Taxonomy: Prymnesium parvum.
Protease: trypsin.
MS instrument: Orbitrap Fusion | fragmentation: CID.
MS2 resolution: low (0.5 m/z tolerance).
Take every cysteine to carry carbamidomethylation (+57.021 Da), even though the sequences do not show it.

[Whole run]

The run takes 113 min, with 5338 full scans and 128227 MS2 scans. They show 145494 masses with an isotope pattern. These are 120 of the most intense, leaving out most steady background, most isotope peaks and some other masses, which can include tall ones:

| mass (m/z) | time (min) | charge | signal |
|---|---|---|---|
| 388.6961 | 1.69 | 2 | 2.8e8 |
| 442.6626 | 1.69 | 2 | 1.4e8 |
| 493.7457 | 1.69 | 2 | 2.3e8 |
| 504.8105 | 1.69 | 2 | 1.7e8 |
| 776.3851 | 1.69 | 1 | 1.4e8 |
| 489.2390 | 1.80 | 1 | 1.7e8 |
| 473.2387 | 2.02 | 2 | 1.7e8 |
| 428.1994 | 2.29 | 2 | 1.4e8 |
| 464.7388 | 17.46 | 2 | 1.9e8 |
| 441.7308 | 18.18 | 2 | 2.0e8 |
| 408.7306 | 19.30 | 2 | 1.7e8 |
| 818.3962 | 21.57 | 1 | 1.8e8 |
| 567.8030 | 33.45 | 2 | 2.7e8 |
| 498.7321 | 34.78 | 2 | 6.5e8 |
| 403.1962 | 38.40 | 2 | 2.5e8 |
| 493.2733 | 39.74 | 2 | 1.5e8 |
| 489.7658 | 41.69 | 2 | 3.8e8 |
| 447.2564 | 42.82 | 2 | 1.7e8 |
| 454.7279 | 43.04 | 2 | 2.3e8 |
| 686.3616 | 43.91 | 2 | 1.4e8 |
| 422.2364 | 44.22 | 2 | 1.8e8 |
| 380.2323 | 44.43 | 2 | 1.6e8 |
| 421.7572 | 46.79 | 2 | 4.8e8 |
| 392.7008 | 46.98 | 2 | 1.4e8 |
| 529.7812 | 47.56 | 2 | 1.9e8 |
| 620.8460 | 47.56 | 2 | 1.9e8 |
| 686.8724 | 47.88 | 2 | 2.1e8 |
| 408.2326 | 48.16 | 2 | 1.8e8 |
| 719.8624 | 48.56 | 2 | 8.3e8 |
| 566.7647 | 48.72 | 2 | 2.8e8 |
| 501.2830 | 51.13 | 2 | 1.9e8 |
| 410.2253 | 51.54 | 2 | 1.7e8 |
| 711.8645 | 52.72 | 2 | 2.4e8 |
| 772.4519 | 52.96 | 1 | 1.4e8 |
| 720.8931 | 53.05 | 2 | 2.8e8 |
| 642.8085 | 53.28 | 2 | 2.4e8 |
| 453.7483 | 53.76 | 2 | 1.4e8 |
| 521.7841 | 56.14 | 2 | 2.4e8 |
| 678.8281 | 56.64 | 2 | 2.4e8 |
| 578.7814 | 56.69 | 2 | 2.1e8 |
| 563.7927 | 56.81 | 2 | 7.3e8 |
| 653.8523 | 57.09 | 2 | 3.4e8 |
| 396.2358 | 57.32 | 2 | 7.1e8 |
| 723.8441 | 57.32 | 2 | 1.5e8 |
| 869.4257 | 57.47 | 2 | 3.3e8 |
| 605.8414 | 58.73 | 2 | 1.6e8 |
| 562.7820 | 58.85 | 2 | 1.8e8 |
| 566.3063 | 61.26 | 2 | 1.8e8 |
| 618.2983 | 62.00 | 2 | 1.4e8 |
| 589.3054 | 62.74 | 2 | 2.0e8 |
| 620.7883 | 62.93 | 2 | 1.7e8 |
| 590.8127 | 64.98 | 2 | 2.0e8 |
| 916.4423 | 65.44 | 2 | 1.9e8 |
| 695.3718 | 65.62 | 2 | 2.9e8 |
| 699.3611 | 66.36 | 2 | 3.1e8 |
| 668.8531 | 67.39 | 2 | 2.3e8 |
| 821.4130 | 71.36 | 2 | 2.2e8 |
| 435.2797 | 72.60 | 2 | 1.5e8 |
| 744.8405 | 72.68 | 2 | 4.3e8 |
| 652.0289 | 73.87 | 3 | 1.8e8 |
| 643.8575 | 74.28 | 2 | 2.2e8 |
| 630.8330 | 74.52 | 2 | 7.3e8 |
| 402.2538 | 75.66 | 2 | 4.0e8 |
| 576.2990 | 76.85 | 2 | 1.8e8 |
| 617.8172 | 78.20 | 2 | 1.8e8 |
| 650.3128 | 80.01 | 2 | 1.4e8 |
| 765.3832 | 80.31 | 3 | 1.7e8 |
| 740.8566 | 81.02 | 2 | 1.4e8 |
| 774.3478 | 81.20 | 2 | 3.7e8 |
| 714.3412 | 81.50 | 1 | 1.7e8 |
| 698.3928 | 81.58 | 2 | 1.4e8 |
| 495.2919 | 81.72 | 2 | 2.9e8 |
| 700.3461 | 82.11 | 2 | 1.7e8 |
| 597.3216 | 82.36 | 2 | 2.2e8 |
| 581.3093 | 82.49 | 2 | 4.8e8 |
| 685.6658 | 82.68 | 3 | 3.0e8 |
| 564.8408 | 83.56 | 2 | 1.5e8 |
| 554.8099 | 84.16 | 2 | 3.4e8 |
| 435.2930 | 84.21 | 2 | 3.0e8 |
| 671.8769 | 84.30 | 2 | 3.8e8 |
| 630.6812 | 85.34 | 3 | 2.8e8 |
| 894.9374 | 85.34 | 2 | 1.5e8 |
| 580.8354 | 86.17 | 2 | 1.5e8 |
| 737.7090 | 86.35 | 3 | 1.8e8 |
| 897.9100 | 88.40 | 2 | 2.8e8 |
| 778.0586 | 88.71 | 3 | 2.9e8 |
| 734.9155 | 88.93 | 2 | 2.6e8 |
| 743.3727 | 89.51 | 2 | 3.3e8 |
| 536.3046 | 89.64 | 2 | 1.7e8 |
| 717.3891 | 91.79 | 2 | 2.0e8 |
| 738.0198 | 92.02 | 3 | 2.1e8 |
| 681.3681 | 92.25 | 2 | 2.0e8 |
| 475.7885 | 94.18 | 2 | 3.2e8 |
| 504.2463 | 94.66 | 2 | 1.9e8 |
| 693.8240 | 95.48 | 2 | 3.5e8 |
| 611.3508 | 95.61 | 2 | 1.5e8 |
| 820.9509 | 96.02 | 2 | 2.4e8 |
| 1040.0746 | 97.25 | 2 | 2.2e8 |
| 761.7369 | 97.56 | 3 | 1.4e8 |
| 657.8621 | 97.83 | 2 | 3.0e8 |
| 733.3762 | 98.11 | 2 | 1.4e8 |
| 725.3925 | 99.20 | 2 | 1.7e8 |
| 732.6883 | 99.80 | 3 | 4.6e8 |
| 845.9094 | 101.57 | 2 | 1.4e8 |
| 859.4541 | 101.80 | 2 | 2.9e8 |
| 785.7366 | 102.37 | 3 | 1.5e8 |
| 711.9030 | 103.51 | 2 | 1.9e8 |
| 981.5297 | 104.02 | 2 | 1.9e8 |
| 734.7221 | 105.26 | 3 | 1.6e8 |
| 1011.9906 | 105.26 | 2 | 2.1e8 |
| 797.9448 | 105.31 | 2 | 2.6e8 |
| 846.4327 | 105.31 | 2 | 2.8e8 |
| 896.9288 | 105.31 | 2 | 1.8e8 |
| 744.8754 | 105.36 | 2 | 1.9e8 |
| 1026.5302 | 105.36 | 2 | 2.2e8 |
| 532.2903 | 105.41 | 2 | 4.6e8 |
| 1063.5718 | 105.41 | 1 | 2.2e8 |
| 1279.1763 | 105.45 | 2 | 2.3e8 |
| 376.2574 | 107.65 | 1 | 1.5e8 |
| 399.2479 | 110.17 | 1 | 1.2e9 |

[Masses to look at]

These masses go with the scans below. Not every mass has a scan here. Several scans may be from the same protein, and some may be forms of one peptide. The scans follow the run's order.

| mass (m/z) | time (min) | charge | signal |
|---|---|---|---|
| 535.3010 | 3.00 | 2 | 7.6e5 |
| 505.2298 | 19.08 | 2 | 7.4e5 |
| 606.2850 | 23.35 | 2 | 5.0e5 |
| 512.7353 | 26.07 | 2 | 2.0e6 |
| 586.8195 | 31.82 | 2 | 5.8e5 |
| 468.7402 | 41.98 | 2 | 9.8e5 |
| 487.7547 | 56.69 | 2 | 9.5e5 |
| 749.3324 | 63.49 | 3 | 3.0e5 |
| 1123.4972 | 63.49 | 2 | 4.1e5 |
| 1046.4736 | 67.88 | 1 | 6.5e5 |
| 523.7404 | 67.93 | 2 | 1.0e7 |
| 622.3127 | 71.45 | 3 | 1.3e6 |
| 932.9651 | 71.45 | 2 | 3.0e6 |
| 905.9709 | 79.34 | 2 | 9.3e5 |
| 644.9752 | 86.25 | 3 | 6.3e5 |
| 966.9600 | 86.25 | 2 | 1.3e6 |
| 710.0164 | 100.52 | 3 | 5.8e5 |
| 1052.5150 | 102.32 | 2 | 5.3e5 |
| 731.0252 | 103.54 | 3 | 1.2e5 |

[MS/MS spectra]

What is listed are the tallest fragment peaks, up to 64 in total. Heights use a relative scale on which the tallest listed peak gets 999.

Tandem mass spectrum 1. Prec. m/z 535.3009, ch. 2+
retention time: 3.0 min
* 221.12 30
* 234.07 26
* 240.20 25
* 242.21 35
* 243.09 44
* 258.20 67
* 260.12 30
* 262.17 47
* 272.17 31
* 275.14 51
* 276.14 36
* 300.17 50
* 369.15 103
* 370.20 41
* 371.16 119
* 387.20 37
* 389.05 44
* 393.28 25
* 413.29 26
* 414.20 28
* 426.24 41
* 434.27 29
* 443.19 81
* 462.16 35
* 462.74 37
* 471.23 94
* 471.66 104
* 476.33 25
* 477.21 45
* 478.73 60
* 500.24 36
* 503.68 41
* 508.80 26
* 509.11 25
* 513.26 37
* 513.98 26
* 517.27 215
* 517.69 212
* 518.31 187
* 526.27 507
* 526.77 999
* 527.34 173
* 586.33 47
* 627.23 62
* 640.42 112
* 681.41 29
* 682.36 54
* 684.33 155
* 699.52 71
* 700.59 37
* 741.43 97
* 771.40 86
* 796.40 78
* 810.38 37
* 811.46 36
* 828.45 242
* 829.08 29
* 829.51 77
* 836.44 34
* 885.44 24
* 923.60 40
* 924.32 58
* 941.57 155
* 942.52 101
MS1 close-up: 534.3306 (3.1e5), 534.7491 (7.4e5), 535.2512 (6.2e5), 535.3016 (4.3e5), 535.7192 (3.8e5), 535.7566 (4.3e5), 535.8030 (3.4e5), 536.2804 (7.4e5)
Fragment annotation: y2+ 234.07, y5+ 586.33, y7+ 828.45, y8+ 941.57, y8++ 471.66, b2+ 242.21, b7+ 836.44, y7-H2O+ 810.38, y3+ or b3+ 371.16, p-H2O++ 526.77, y8+ isotope 942.52
Assignment: KIEISQHSK, probability 99%
Source protein: 60S ribosomal protein L37a (AB1Y20_016859, A0AB34ICC6)

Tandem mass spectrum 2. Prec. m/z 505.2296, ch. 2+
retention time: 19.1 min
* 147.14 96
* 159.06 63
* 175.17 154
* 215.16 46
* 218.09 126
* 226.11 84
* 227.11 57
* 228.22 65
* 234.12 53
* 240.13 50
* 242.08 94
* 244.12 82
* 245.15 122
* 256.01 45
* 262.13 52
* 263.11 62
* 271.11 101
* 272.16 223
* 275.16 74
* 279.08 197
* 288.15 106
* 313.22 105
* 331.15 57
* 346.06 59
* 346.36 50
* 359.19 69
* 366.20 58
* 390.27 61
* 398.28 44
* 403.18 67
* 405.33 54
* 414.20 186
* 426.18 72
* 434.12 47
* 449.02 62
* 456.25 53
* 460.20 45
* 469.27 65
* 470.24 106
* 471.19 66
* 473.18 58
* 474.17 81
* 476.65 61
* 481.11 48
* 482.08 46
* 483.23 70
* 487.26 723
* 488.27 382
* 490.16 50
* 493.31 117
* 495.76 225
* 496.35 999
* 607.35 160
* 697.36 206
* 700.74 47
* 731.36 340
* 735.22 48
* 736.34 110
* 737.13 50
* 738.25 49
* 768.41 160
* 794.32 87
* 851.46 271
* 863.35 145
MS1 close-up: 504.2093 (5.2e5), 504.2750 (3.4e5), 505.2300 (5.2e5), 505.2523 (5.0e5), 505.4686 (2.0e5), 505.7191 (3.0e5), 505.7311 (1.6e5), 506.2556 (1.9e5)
Fragment annotation: y1+ 147.14, y2+ 275.16, y3+ 346.36, y4+ 493.31, y5+ 607.35, y6+ 736.34, y7+ 851.46, y7++ 426.18, b2+ 159.06, b4+ 403.18, b7+ 735.22, b8+ 863.35, p-H2O++ 496.35
Assignment: GTDENFAQK, probability 99%
Source protein: Myosin motor domain-containing protein (AB1Y20_016479, A0AB34ID44)

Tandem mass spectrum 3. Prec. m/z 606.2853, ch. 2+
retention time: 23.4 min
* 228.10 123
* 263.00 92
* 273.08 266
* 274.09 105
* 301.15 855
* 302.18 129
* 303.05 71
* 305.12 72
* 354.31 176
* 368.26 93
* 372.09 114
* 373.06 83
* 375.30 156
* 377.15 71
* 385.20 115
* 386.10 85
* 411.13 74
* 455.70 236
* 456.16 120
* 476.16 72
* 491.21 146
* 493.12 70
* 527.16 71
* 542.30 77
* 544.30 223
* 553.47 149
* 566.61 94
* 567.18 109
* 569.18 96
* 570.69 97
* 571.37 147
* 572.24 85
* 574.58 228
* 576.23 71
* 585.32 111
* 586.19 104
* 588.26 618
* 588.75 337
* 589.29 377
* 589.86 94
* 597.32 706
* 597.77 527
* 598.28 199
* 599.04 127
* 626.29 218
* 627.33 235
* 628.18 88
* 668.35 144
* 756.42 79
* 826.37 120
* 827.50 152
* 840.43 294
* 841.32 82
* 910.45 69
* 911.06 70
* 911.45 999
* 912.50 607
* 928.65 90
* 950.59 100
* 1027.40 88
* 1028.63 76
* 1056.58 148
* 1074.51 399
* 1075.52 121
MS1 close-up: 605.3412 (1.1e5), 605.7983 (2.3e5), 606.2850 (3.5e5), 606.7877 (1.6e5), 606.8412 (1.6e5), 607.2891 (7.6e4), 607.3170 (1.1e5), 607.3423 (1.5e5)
Fragment annotation: y3+ 305.12, y5+ 569.18, y6+ 668.35, y8+ 840.43, y9+ 911.45, y10+ 1074.51, b2+ 301.15, b3+ 372.09, b5+ 544.30, b4-H2O+ 411.13, b5-NH3+ 527.16, a2+ 273.08, p-H2O++ 597.32, y8+ isotope 841.32, y9+ isotope 912.50, y10+ isotope 1075.52
Assignment: HYAGDVTYASK, probability 99%
Source protein: Myosin motor domain-containing protein (AB1Y20_016479, A0AB34ID44)

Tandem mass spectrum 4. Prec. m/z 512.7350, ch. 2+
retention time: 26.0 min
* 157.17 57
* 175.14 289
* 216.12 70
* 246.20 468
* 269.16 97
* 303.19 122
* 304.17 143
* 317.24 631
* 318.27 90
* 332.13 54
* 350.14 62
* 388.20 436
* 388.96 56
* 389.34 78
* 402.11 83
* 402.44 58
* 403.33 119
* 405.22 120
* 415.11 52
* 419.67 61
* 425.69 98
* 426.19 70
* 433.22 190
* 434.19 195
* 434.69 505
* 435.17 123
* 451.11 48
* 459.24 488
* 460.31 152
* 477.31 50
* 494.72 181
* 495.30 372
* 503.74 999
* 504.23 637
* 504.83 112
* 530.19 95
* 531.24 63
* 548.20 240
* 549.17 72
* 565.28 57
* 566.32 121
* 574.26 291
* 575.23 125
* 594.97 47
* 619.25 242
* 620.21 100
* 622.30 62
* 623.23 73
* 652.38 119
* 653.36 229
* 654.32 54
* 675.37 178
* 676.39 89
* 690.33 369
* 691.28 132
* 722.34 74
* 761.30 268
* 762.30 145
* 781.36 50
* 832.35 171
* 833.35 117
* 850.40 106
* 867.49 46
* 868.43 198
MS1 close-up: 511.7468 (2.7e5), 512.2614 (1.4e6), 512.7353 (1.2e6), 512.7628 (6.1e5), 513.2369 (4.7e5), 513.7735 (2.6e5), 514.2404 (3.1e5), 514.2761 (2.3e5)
Fragment annotation: y1+ 175.14, y2+ 246.20, y3+ 317.24, y4+ 388.20, y5+ 459.24, y6+ 574.26, y7+ 675.37, y8++ 419.67, b3+ 350.14, b4+ 451.11, b5+ 566.32, b9+ 850.40, y1-H2O+ 157.17, b3-H2O+ 332.13, b4-H2O+ 433.22, b5-H2O+ 548.20, b6-H2O+ 619.25, b7-H2O+ 690.33, b8-H2O+ 761.30, b9-H2O+ 832.35, p-H2O++ 503.74, y5+ isotope 460.31, b5-H2O+ isotope 549.17, y6+ isotope 575.23, b6-H2O+ isotope 620.21, y7+ isotope 676.39, b7-H2O+ isotope 691.28, b8-H2O+ isotope 762.30, b9-H2O+ isotope 833.35
Assignment: EGYTDAAAAR, probability 99%
Source protein: ABM domain-containing protein (AB1Y20_012201, A0AB34IP40)

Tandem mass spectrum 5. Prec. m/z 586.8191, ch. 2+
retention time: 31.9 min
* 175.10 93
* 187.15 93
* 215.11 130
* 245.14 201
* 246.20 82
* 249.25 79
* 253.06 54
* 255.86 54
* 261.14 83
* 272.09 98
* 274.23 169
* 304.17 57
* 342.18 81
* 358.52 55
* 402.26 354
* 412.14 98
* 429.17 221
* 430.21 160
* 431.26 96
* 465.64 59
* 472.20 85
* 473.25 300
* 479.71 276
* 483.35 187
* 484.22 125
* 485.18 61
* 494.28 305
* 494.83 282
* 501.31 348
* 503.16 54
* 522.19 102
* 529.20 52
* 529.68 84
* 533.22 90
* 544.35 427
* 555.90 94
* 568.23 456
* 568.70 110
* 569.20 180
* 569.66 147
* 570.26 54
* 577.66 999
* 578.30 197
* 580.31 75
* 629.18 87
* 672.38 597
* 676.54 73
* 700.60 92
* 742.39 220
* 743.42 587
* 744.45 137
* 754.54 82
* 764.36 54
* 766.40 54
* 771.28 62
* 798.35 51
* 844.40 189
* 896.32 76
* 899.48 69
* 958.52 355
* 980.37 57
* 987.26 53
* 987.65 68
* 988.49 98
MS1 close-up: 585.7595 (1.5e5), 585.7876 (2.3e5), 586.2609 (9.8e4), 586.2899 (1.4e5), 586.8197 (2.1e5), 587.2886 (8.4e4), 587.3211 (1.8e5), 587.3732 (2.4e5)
Fragment annotation: y1+ 175.10, y2+ 274.23, y3+ 402.26, y4+ 473.25, y5+ 544.35, y6+ 672.38, y7+ 743.42, y8+ 844.40, y9+ 958.52, y9++ 479.71, b2+ 215.11, b4+ 430.21, b5+ 501.31, b6+ 629.18, b8+ 771.28, b9+ 899.48, b4-H2O+ 412.14, b5-H2O+ 483.35, b10-H2O+ 980.37, a2+ 187.15, p-H2O++ 577.66, y7+ isotope 744.45
Assignment: TLNTAQAAQVR, probability 99%
Source protein: 60S ribosomal protein L37a (AB1Y20_016859, A0AB34ICC6)

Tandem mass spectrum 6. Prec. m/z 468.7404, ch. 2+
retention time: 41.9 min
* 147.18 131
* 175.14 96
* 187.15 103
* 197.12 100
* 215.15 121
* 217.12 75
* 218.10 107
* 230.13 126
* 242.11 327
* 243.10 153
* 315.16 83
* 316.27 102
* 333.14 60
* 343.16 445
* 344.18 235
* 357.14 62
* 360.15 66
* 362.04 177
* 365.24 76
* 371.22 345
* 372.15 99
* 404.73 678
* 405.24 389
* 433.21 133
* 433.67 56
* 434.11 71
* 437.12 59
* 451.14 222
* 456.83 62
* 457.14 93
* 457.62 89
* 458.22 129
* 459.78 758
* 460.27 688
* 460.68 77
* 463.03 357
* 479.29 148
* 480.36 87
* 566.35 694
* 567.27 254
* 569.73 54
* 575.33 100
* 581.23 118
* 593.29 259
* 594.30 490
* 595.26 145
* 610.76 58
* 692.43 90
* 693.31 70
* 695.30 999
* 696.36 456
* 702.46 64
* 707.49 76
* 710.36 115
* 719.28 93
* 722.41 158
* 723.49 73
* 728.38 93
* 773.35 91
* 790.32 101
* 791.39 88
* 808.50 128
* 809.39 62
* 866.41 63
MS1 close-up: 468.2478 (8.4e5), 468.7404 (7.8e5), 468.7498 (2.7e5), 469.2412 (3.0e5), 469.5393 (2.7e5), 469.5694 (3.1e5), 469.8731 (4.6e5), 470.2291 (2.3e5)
Fragment annotation: y1+ 147.18, y2+ 218.10, y3+ 365.24, y4+ 479.29, y5+ 566.35, y6+ 695.30, y7+ 808.50, y7++ 404.73, y8++ 433.21, b3+ 242.11, b4+ 371.22, b5+ 458.22, b7+ 719.28, b8+ 790.32, b7-NH3+ 702.46, b8-NH3+ 773.35, p-H2O++ 459.78, b4+ isotope 372.15, y5+ isotope 567.27, y6+ isotope 696.36, y7+ isotope 809.39
Assignment: AGLESNFAK, probability 99%
Source protein: IFT81 calponin homology domain-containing protein (AB1Y20_018309, A0AB34JN06)

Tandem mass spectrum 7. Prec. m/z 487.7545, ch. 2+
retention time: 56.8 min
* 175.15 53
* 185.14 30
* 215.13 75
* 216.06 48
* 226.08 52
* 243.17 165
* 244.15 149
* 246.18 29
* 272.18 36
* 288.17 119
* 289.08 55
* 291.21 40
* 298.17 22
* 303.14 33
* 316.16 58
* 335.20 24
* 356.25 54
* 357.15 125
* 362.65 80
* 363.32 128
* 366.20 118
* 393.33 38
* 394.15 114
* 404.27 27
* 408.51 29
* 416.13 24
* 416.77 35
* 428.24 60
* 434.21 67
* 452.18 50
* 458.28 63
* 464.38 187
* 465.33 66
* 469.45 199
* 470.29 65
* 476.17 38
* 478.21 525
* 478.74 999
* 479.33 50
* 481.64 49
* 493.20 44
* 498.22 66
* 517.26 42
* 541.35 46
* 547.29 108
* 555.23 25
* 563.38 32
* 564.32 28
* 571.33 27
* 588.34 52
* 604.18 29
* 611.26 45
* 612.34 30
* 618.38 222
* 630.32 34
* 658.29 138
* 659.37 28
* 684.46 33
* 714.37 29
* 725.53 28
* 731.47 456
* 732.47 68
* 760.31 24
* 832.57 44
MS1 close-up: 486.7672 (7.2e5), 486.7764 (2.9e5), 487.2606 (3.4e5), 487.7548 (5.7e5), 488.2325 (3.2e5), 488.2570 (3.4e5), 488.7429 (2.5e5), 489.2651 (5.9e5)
Fragment annotation: y1+ 175.15, y2+ 303.14, y3+ 434.21, y4+ 547.29, y5+ 618.38, y6+ 731.47, y6++ 366.20, b2+ 244.15, b3+ 357.15, b4+ 428.24, b5+ 541.35, b2-H2O+ 226.08, p-H2O++ 478.74, y6+ isotope 732.47
Assignment: NELALMQR, probability 99%
Source protein: Ubiquitin-like domain-containing protein (AB1Y20_001126, A0AB34K7C0)

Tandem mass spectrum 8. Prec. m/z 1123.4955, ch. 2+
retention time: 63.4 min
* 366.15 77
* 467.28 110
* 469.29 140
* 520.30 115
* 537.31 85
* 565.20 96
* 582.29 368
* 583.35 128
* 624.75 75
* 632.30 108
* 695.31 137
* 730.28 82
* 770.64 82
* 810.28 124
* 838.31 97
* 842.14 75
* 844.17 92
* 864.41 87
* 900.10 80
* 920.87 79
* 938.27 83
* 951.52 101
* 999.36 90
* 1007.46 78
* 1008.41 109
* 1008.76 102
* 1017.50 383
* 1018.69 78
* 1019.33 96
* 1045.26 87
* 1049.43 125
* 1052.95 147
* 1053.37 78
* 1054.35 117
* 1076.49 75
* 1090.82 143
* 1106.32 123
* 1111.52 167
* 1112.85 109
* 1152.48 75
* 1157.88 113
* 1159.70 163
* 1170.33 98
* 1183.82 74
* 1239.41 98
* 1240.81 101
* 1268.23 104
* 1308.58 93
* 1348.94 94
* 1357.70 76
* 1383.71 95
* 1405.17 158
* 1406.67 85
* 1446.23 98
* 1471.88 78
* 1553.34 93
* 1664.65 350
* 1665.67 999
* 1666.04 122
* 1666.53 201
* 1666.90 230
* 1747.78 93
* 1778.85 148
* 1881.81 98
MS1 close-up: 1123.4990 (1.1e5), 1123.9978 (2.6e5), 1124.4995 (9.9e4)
Fragment annotation: y5+ 537.31, y7+ 695.31, y8+ 810.28, y10+ 938.27, y11+ 1053.37, y13+ 1239.41, y18+ 1664.65, y23++ 1052.95, b6+ 469.29, b7+ 582.29, b12+ 1007.46, b15+ 1308.58, y9-NH3+ 864.41, b21-H2O+ 1778.85, b7+ isotope 583.35
Assignment: AAAPSALPADAAEGDGADASSMGSR, probability 90%
Source protein: Myosin motor domain-containing protein (AB1Y20_016479, A0AB34ID44)

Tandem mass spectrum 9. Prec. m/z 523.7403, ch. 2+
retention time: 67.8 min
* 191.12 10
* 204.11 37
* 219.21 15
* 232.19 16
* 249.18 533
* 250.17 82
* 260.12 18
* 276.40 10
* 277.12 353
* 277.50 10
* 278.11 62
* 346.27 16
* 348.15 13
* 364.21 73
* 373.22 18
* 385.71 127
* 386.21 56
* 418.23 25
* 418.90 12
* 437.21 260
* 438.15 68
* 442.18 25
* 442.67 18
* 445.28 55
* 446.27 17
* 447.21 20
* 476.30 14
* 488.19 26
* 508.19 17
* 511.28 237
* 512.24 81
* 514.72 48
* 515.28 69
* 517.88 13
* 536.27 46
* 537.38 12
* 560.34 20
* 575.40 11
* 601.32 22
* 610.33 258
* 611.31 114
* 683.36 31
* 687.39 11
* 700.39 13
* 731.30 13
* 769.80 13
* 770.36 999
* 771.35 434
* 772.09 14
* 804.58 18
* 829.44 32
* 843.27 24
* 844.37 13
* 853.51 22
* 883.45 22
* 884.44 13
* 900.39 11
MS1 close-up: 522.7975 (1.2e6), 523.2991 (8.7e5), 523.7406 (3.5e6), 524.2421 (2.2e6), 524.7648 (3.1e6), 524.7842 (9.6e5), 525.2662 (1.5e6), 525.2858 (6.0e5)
Fragment annotation: y2+ 204.11, y3+ 364.21, y4+ 511.28, y5+ 610.33, y6+ 770.36, y6++ 385.71, y7+ 883.45, y7++ 442.18, b2+ 277.12, b3+ 437.21, b4+ 536.27, b5+ 683.36, b6+ 843.27, a2+ 249.18, p-H2O++ 514.72, b3+ isotope 438.15, y4+ isotope 512.24, b4+ isotope 537.38, y5+ isotope 611.31, y6+ isotope 771.35, b6+ isotope 844.37, y7+ isotope 884.44
Assignment: YLCVFCGK, probability 99%
Source protein: 60S ribosomal protein L37a (AB1Y20_016859, A0AB34ICC6)

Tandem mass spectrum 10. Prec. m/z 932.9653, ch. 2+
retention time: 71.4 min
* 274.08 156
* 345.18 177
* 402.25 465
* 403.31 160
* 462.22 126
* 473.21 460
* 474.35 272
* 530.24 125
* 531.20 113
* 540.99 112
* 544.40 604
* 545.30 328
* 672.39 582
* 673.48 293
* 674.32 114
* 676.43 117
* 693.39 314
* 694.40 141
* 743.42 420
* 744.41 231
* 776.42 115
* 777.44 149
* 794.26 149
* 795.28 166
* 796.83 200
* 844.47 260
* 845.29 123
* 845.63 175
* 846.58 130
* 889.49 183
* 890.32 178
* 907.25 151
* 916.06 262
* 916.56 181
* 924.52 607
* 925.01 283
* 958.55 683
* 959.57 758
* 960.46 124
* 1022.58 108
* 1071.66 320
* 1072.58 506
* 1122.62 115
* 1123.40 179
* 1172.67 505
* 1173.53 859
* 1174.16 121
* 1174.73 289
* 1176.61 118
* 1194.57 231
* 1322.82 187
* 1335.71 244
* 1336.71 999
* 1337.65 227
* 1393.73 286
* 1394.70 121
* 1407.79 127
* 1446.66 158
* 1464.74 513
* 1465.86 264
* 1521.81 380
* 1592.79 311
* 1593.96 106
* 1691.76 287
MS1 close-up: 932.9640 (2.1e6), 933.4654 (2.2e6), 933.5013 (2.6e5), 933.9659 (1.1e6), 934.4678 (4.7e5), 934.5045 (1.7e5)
Against scan 5, this peptide measures about 692.29 Da heavier. The peaks in common include scan 5's y4+, y5+, y6+, y7+, y8+ and y9+. Moved by the same mass: scan 5's b4+ to 1122.62 (b11+ here).
Fragment annotation: y4+ 473.21, y5+ 544.40, y6+ 672.39, y7+ 743.42, y8+ 844.47, y9+ 958.55, y10+ 1071.66, y11+ 1172.67, y12+ 1335.71, b3+ 345.18, b6+ 530.24, b7+ 693.39, b8+ 794.26, b11+ 1122.62, b8-H2O+ 776.42, b9-H2O+ 889.49, b12-NH3+ 1176.61, b15-NH3+ 1446.66, b2+ or y2+ 274.08, y3+ or b4+ 402.25, y6+ isotope 673.48, b7+ isotope 694.40, y7+ isotope 744.41, y8+ isotope 845.29
Assignment: CLAGGAYTLNTAQAAQVR, probability 99%
Source protein: 60S ribosomal protein L37a (AB1Y20_016859, A0AB34ICC6)

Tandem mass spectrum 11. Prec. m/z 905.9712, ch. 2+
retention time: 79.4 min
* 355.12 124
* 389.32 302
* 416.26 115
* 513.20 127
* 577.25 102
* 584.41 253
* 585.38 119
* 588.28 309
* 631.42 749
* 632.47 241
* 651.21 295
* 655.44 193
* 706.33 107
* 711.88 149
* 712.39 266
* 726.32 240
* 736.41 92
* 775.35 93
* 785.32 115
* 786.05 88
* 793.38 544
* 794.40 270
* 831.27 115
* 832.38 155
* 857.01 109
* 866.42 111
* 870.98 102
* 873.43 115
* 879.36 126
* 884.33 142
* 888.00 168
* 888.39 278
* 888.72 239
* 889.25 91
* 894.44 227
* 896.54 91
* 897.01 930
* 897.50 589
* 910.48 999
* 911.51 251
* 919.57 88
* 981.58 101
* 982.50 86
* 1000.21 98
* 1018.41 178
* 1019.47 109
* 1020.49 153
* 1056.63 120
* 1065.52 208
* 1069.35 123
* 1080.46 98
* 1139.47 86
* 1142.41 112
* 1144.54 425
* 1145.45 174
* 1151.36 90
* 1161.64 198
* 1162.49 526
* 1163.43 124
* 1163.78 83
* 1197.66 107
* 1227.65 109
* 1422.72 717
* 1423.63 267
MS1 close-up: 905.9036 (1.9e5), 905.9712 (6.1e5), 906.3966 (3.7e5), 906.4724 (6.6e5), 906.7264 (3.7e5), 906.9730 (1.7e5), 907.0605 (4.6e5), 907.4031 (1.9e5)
Fragment annotation: y4+ 416.26, y6+ 584.41, y7+ 655.44, y10+ 910.48, y11+ 981.58, y13+ 1197.66, y15+ 1422.72, y15++ 711.88, b3+ 389.32, b12+ 1227.65, b6-NH3+ 726.32, b11-NH3+ 1139.47, a8+ 873.43, p-H2O++ 897.01, y6+ isotope 585.38, y10+ isotope 911.51, y15+ isotope 1423.63
Assignment: QLFPQESAPSAAPAAGLR, probability 99%
Source protein: Myosin motor domain-containing protein (AB1Y20_016479, A0AB34ID44)

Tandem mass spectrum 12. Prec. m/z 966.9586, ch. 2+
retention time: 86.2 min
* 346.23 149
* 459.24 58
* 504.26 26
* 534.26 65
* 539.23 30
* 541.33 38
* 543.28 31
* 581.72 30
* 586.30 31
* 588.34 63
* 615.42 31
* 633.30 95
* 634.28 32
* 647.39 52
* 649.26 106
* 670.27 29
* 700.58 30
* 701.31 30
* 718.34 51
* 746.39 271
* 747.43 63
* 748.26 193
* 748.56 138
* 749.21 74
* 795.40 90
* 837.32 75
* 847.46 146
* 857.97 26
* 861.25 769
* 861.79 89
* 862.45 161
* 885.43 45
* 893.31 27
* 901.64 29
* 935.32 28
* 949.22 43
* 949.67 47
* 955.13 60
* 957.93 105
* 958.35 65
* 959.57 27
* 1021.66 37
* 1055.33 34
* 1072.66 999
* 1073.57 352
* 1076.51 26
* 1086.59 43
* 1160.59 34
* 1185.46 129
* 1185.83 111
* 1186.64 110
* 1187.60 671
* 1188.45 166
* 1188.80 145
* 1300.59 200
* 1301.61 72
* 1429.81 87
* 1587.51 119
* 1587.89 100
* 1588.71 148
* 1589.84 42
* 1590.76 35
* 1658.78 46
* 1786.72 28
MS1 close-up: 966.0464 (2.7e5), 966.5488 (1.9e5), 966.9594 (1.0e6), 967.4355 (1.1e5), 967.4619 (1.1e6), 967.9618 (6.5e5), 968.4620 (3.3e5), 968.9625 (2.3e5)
Fragment annotation: y3+ 346.23, y4+ 459.24, y5+ 588.34, y6+ 748.26, y7+ 847.46, y9+ 1072.66, y10+ 1187.60, y11+ 1300.59, y12+ 1429.81, y13++ 795.40, b4+ 504.26, b5+ 633.30, b6+ 746.39, b9+ 1086.59, b10+ 1185.46, b13+ 1587.51, b14+ 1658.78, b15+ 1786.72, b5-H2O+ 615.42, a6+ 718.34, b7+ or y14++ 861.25, p-H2O++ 957.93, b5+ isotope 634.28, b6+ isotope 747.43, y9+ isotope 1073.57, y10+ isotope 1188.45, y11+ isotope 1301.61
Assignment: IVMCEIDPQVCEIAQK, probability 99%
Source protein: PABS domain-containing protein (AB1Y20_012565, A0AB34IJR8)

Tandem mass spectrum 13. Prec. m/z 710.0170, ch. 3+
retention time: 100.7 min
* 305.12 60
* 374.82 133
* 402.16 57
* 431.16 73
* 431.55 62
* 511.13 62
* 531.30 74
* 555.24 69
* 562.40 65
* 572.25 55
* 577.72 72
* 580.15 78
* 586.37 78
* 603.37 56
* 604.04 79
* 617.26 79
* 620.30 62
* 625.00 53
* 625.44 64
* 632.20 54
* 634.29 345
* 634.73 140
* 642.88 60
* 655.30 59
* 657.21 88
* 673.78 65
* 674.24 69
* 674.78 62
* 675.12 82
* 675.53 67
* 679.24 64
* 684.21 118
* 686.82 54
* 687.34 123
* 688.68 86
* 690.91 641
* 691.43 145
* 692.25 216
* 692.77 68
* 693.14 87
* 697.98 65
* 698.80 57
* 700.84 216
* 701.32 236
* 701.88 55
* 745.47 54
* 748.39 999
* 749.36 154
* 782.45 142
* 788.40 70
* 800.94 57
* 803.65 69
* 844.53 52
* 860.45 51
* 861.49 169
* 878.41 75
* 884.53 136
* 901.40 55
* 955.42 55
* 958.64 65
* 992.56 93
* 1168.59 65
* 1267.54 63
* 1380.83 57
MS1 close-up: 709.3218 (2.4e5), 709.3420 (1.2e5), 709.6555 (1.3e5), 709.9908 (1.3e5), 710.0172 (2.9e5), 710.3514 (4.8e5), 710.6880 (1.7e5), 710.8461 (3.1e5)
Fragment annotation: y6+ 748.39, y6++ 374.82, y7+ 861.49, y17++ 901.40, b5+ 572.25, b11+ 1168.59, b12+ 1267.54, b12++ 634.29, b13+ 1380.83, b13++ 690.91, y7-NH3+ 844.53, y6+ isotope 749.36
Assignment: YYSSAVHAAAFVLPEFAER, probability 99%
Source protein: PABS domain-containing protein (AB1Y20_012565, A0AB34IJR8)

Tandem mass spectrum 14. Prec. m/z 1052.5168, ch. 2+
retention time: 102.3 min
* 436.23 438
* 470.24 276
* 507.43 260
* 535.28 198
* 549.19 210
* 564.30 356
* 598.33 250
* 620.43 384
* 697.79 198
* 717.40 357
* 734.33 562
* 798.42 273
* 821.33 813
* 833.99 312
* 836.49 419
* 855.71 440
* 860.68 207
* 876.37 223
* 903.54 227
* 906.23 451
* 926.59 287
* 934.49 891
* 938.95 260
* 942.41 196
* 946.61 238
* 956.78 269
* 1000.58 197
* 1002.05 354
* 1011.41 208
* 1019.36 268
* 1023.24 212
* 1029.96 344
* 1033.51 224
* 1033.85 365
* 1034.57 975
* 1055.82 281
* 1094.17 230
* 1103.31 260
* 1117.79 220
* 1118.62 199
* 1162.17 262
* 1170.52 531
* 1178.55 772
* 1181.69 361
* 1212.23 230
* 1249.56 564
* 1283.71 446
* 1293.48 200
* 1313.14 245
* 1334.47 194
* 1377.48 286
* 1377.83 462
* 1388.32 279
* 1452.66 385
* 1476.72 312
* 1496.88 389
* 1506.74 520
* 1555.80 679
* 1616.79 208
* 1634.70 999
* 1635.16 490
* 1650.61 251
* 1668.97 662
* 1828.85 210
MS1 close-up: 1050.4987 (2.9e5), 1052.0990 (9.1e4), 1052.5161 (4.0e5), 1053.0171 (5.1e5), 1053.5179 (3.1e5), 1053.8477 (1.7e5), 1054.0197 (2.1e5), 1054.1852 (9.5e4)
Fragment annotation: y3+ 436.23, y4+ 549.19, y5+ 620.43, y6+ 734.33, y7+ 821.33, y8+ 934.49, y10+ 1178.55, y11+ 1249.56, y12+ 1377.83, y13+ 1506.74, y15+ 1634.70, b5+ 470.24, b7+ 598.33, b9+ 855.71, b10+ 926.59, b12+ 1170.52, b13+ 1283.71, b16+ 1555.80, b17+ 1668.97, b18+ 1828.85, y15-H2O+ 1616.79
Assignment: VSGLLGAEQAEDLSNALCTR, probability 99%
Source protein: Myosin motor domain-containing protein (AB1Y20_016479, A0AB34ID44)

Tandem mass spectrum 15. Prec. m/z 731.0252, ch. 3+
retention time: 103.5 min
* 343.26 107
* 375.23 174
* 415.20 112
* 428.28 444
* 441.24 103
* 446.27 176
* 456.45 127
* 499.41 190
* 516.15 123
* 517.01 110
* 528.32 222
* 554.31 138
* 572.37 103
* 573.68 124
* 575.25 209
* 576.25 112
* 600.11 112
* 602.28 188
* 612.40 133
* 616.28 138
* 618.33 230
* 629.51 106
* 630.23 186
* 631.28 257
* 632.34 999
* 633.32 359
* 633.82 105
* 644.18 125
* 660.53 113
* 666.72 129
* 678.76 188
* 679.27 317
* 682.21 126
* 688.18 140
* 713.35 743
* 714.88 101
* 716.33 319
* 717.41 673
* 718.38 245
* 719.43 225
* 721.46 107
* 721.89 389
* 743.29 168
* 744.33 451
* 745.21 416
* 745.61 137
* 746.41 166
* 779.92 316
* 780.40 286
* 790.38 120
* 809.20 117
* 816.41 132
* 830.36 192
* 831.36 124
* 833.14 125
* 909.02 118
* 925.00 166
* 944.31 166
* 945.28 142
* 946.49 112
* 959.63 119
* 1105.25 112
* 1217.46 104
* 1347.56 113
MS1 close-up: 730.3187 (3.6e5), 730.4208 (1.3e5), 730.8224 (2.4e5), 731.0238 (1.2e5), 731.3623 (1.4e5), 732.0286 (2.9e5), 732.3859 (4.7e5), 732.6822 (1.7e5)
Fragment annotation: y3+ 375.23, y4+ 446.27, y5+ 575.25, y6+ 632.34, y8+ 816.41, y15++ 745.61, b4+ 415.20, b5+ 528.32, b17++ 809.20, b19++ 909.02, y4-H2O+ 428.28, b14-H2O++ 679.27, b15-H2O++ 714.88, y16-H2O++ or b16++ 779.92, y6+ isotope 633.32
Assignment: TEAILSSQ[Deamidated]DSALSAALGEAEAR, probability 90%
Source protein: IFT81 calponin homology domain-containing protein (AB1Y20_018309, A0AB34JN06)

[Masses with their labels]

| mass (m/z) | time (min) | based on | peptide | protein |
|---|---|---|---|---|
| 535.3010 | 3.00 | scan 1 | KIEISQHSK | 60S ribosomal protein L37a (A0AB34ICC6) |
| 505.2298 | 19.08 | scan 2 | GTDENFAQK | Myosin motor domain-containing protein (A0AB34ID44) |
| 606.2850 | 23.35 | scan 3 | HYAGDVTYASK | Myosin motor domain-containing protein (A0AB34ID44) |
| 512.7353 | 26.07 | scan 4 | EGYTDAAAAR | ABM domain-containing protein (A0AB34IP40) |
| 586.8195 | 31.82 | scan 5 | TLNTAQAAQVR | 60S ribosomal protein L37a (A0AB34ICC6) |
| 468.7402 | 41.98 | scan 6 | AGLESNFAK | IFT81 calponin homology domain-containing protein (A0AB34JN06) |
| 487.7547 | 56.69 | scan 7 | NELALMQR | Ubiquitin-like domain-containing protein (A0AB34K7C0) |
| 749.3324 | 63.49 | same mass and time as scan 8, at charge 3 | AAAPSALPADAAEGDGADASSMGSR | Myosin motor domain-containing protein (A0AB34ID44) |
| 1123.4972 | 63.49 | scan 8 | AAAPSALPADAAEGDGADASSMGSR | Myosin motor domain-containing protein (A0AB34ID44) |
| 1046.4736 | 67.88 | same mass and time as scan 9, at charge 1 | YLCVFCGK | 60S ribosomal protein L37a (A0AB34ICC6) |
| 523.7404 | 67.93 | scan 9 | YLCVFCGK | 60S ribosomal protein L37a (A0AB34ICC6) |
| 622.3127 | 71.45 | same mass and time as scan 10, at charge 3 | CLAGGAYTLNTAQAAQVR | 60S ribosomal protein L37a (A0AB34ICC6) |
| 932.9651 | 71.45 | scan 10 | CLAGGAYTLNTAQAAQVR | 60S ribosomal protein L37a (A0AB34ICC6) |
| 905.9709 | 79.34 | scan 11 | QLFPQESAPSAAPAAGLR | Myosin motor domain-containing protein (A0AB34ID44) |
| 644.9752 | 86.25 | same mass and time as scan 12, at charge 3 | IVMCEIDPQVCEIAQK | PABS domain-containing protein (A0AB34IJR8) |
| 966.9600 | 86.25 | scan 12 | IVMCEIDPQVCEIAQK | PABS domain-containing protein (A0AB34IJR8) |
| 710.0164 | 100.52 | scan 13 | YYSSAVHAAAFVLPEFAER | PABS domain-containing protein (A0AB34IJR8) |
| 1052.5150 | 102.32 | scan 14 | VSGLLGAEQAEDLSNALCTR | Myosin motor domain-containing protein (A0AB34ID44) |
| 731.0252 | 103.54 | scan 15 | TEAILSSQ[Deamidated]DSALSAALGEAEAR | IFT81 calponin homology domain-containing protein (A0AB34JN06) |

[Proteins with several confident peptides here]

- Scans 1, 5, 9 and 10: 4 peptides of 60S ribosomal protein L37a (AB1Y20_016859, A0AB34ICC6). These scans cover residues 129-145 and 164-181 of its 193 residues.
- Scans 2, 3, 8, 11 and 14: 5 peptides of Myosin motor domain-containing protein (AB1Y20_016479, A0AB34ID44). These scans cover residues 363-382, 524-532, 557-567, 595-612 and 948-972 of its 1262 residues.
- Scans 6 and 15: 2 peptides of IFT81 calponin homology domain-containing protein (AB1Y20_018309, A0AB34JN06). These scans cover residues 430-451 and 536-544 of its 697 residues.
- Scans 12 and 13: 2 peptides of PABS domain-containing protein (AB1Y20_012565, A0AB34IJR8). These scans cover residues 106-121 and 263-281 of its 328 residues.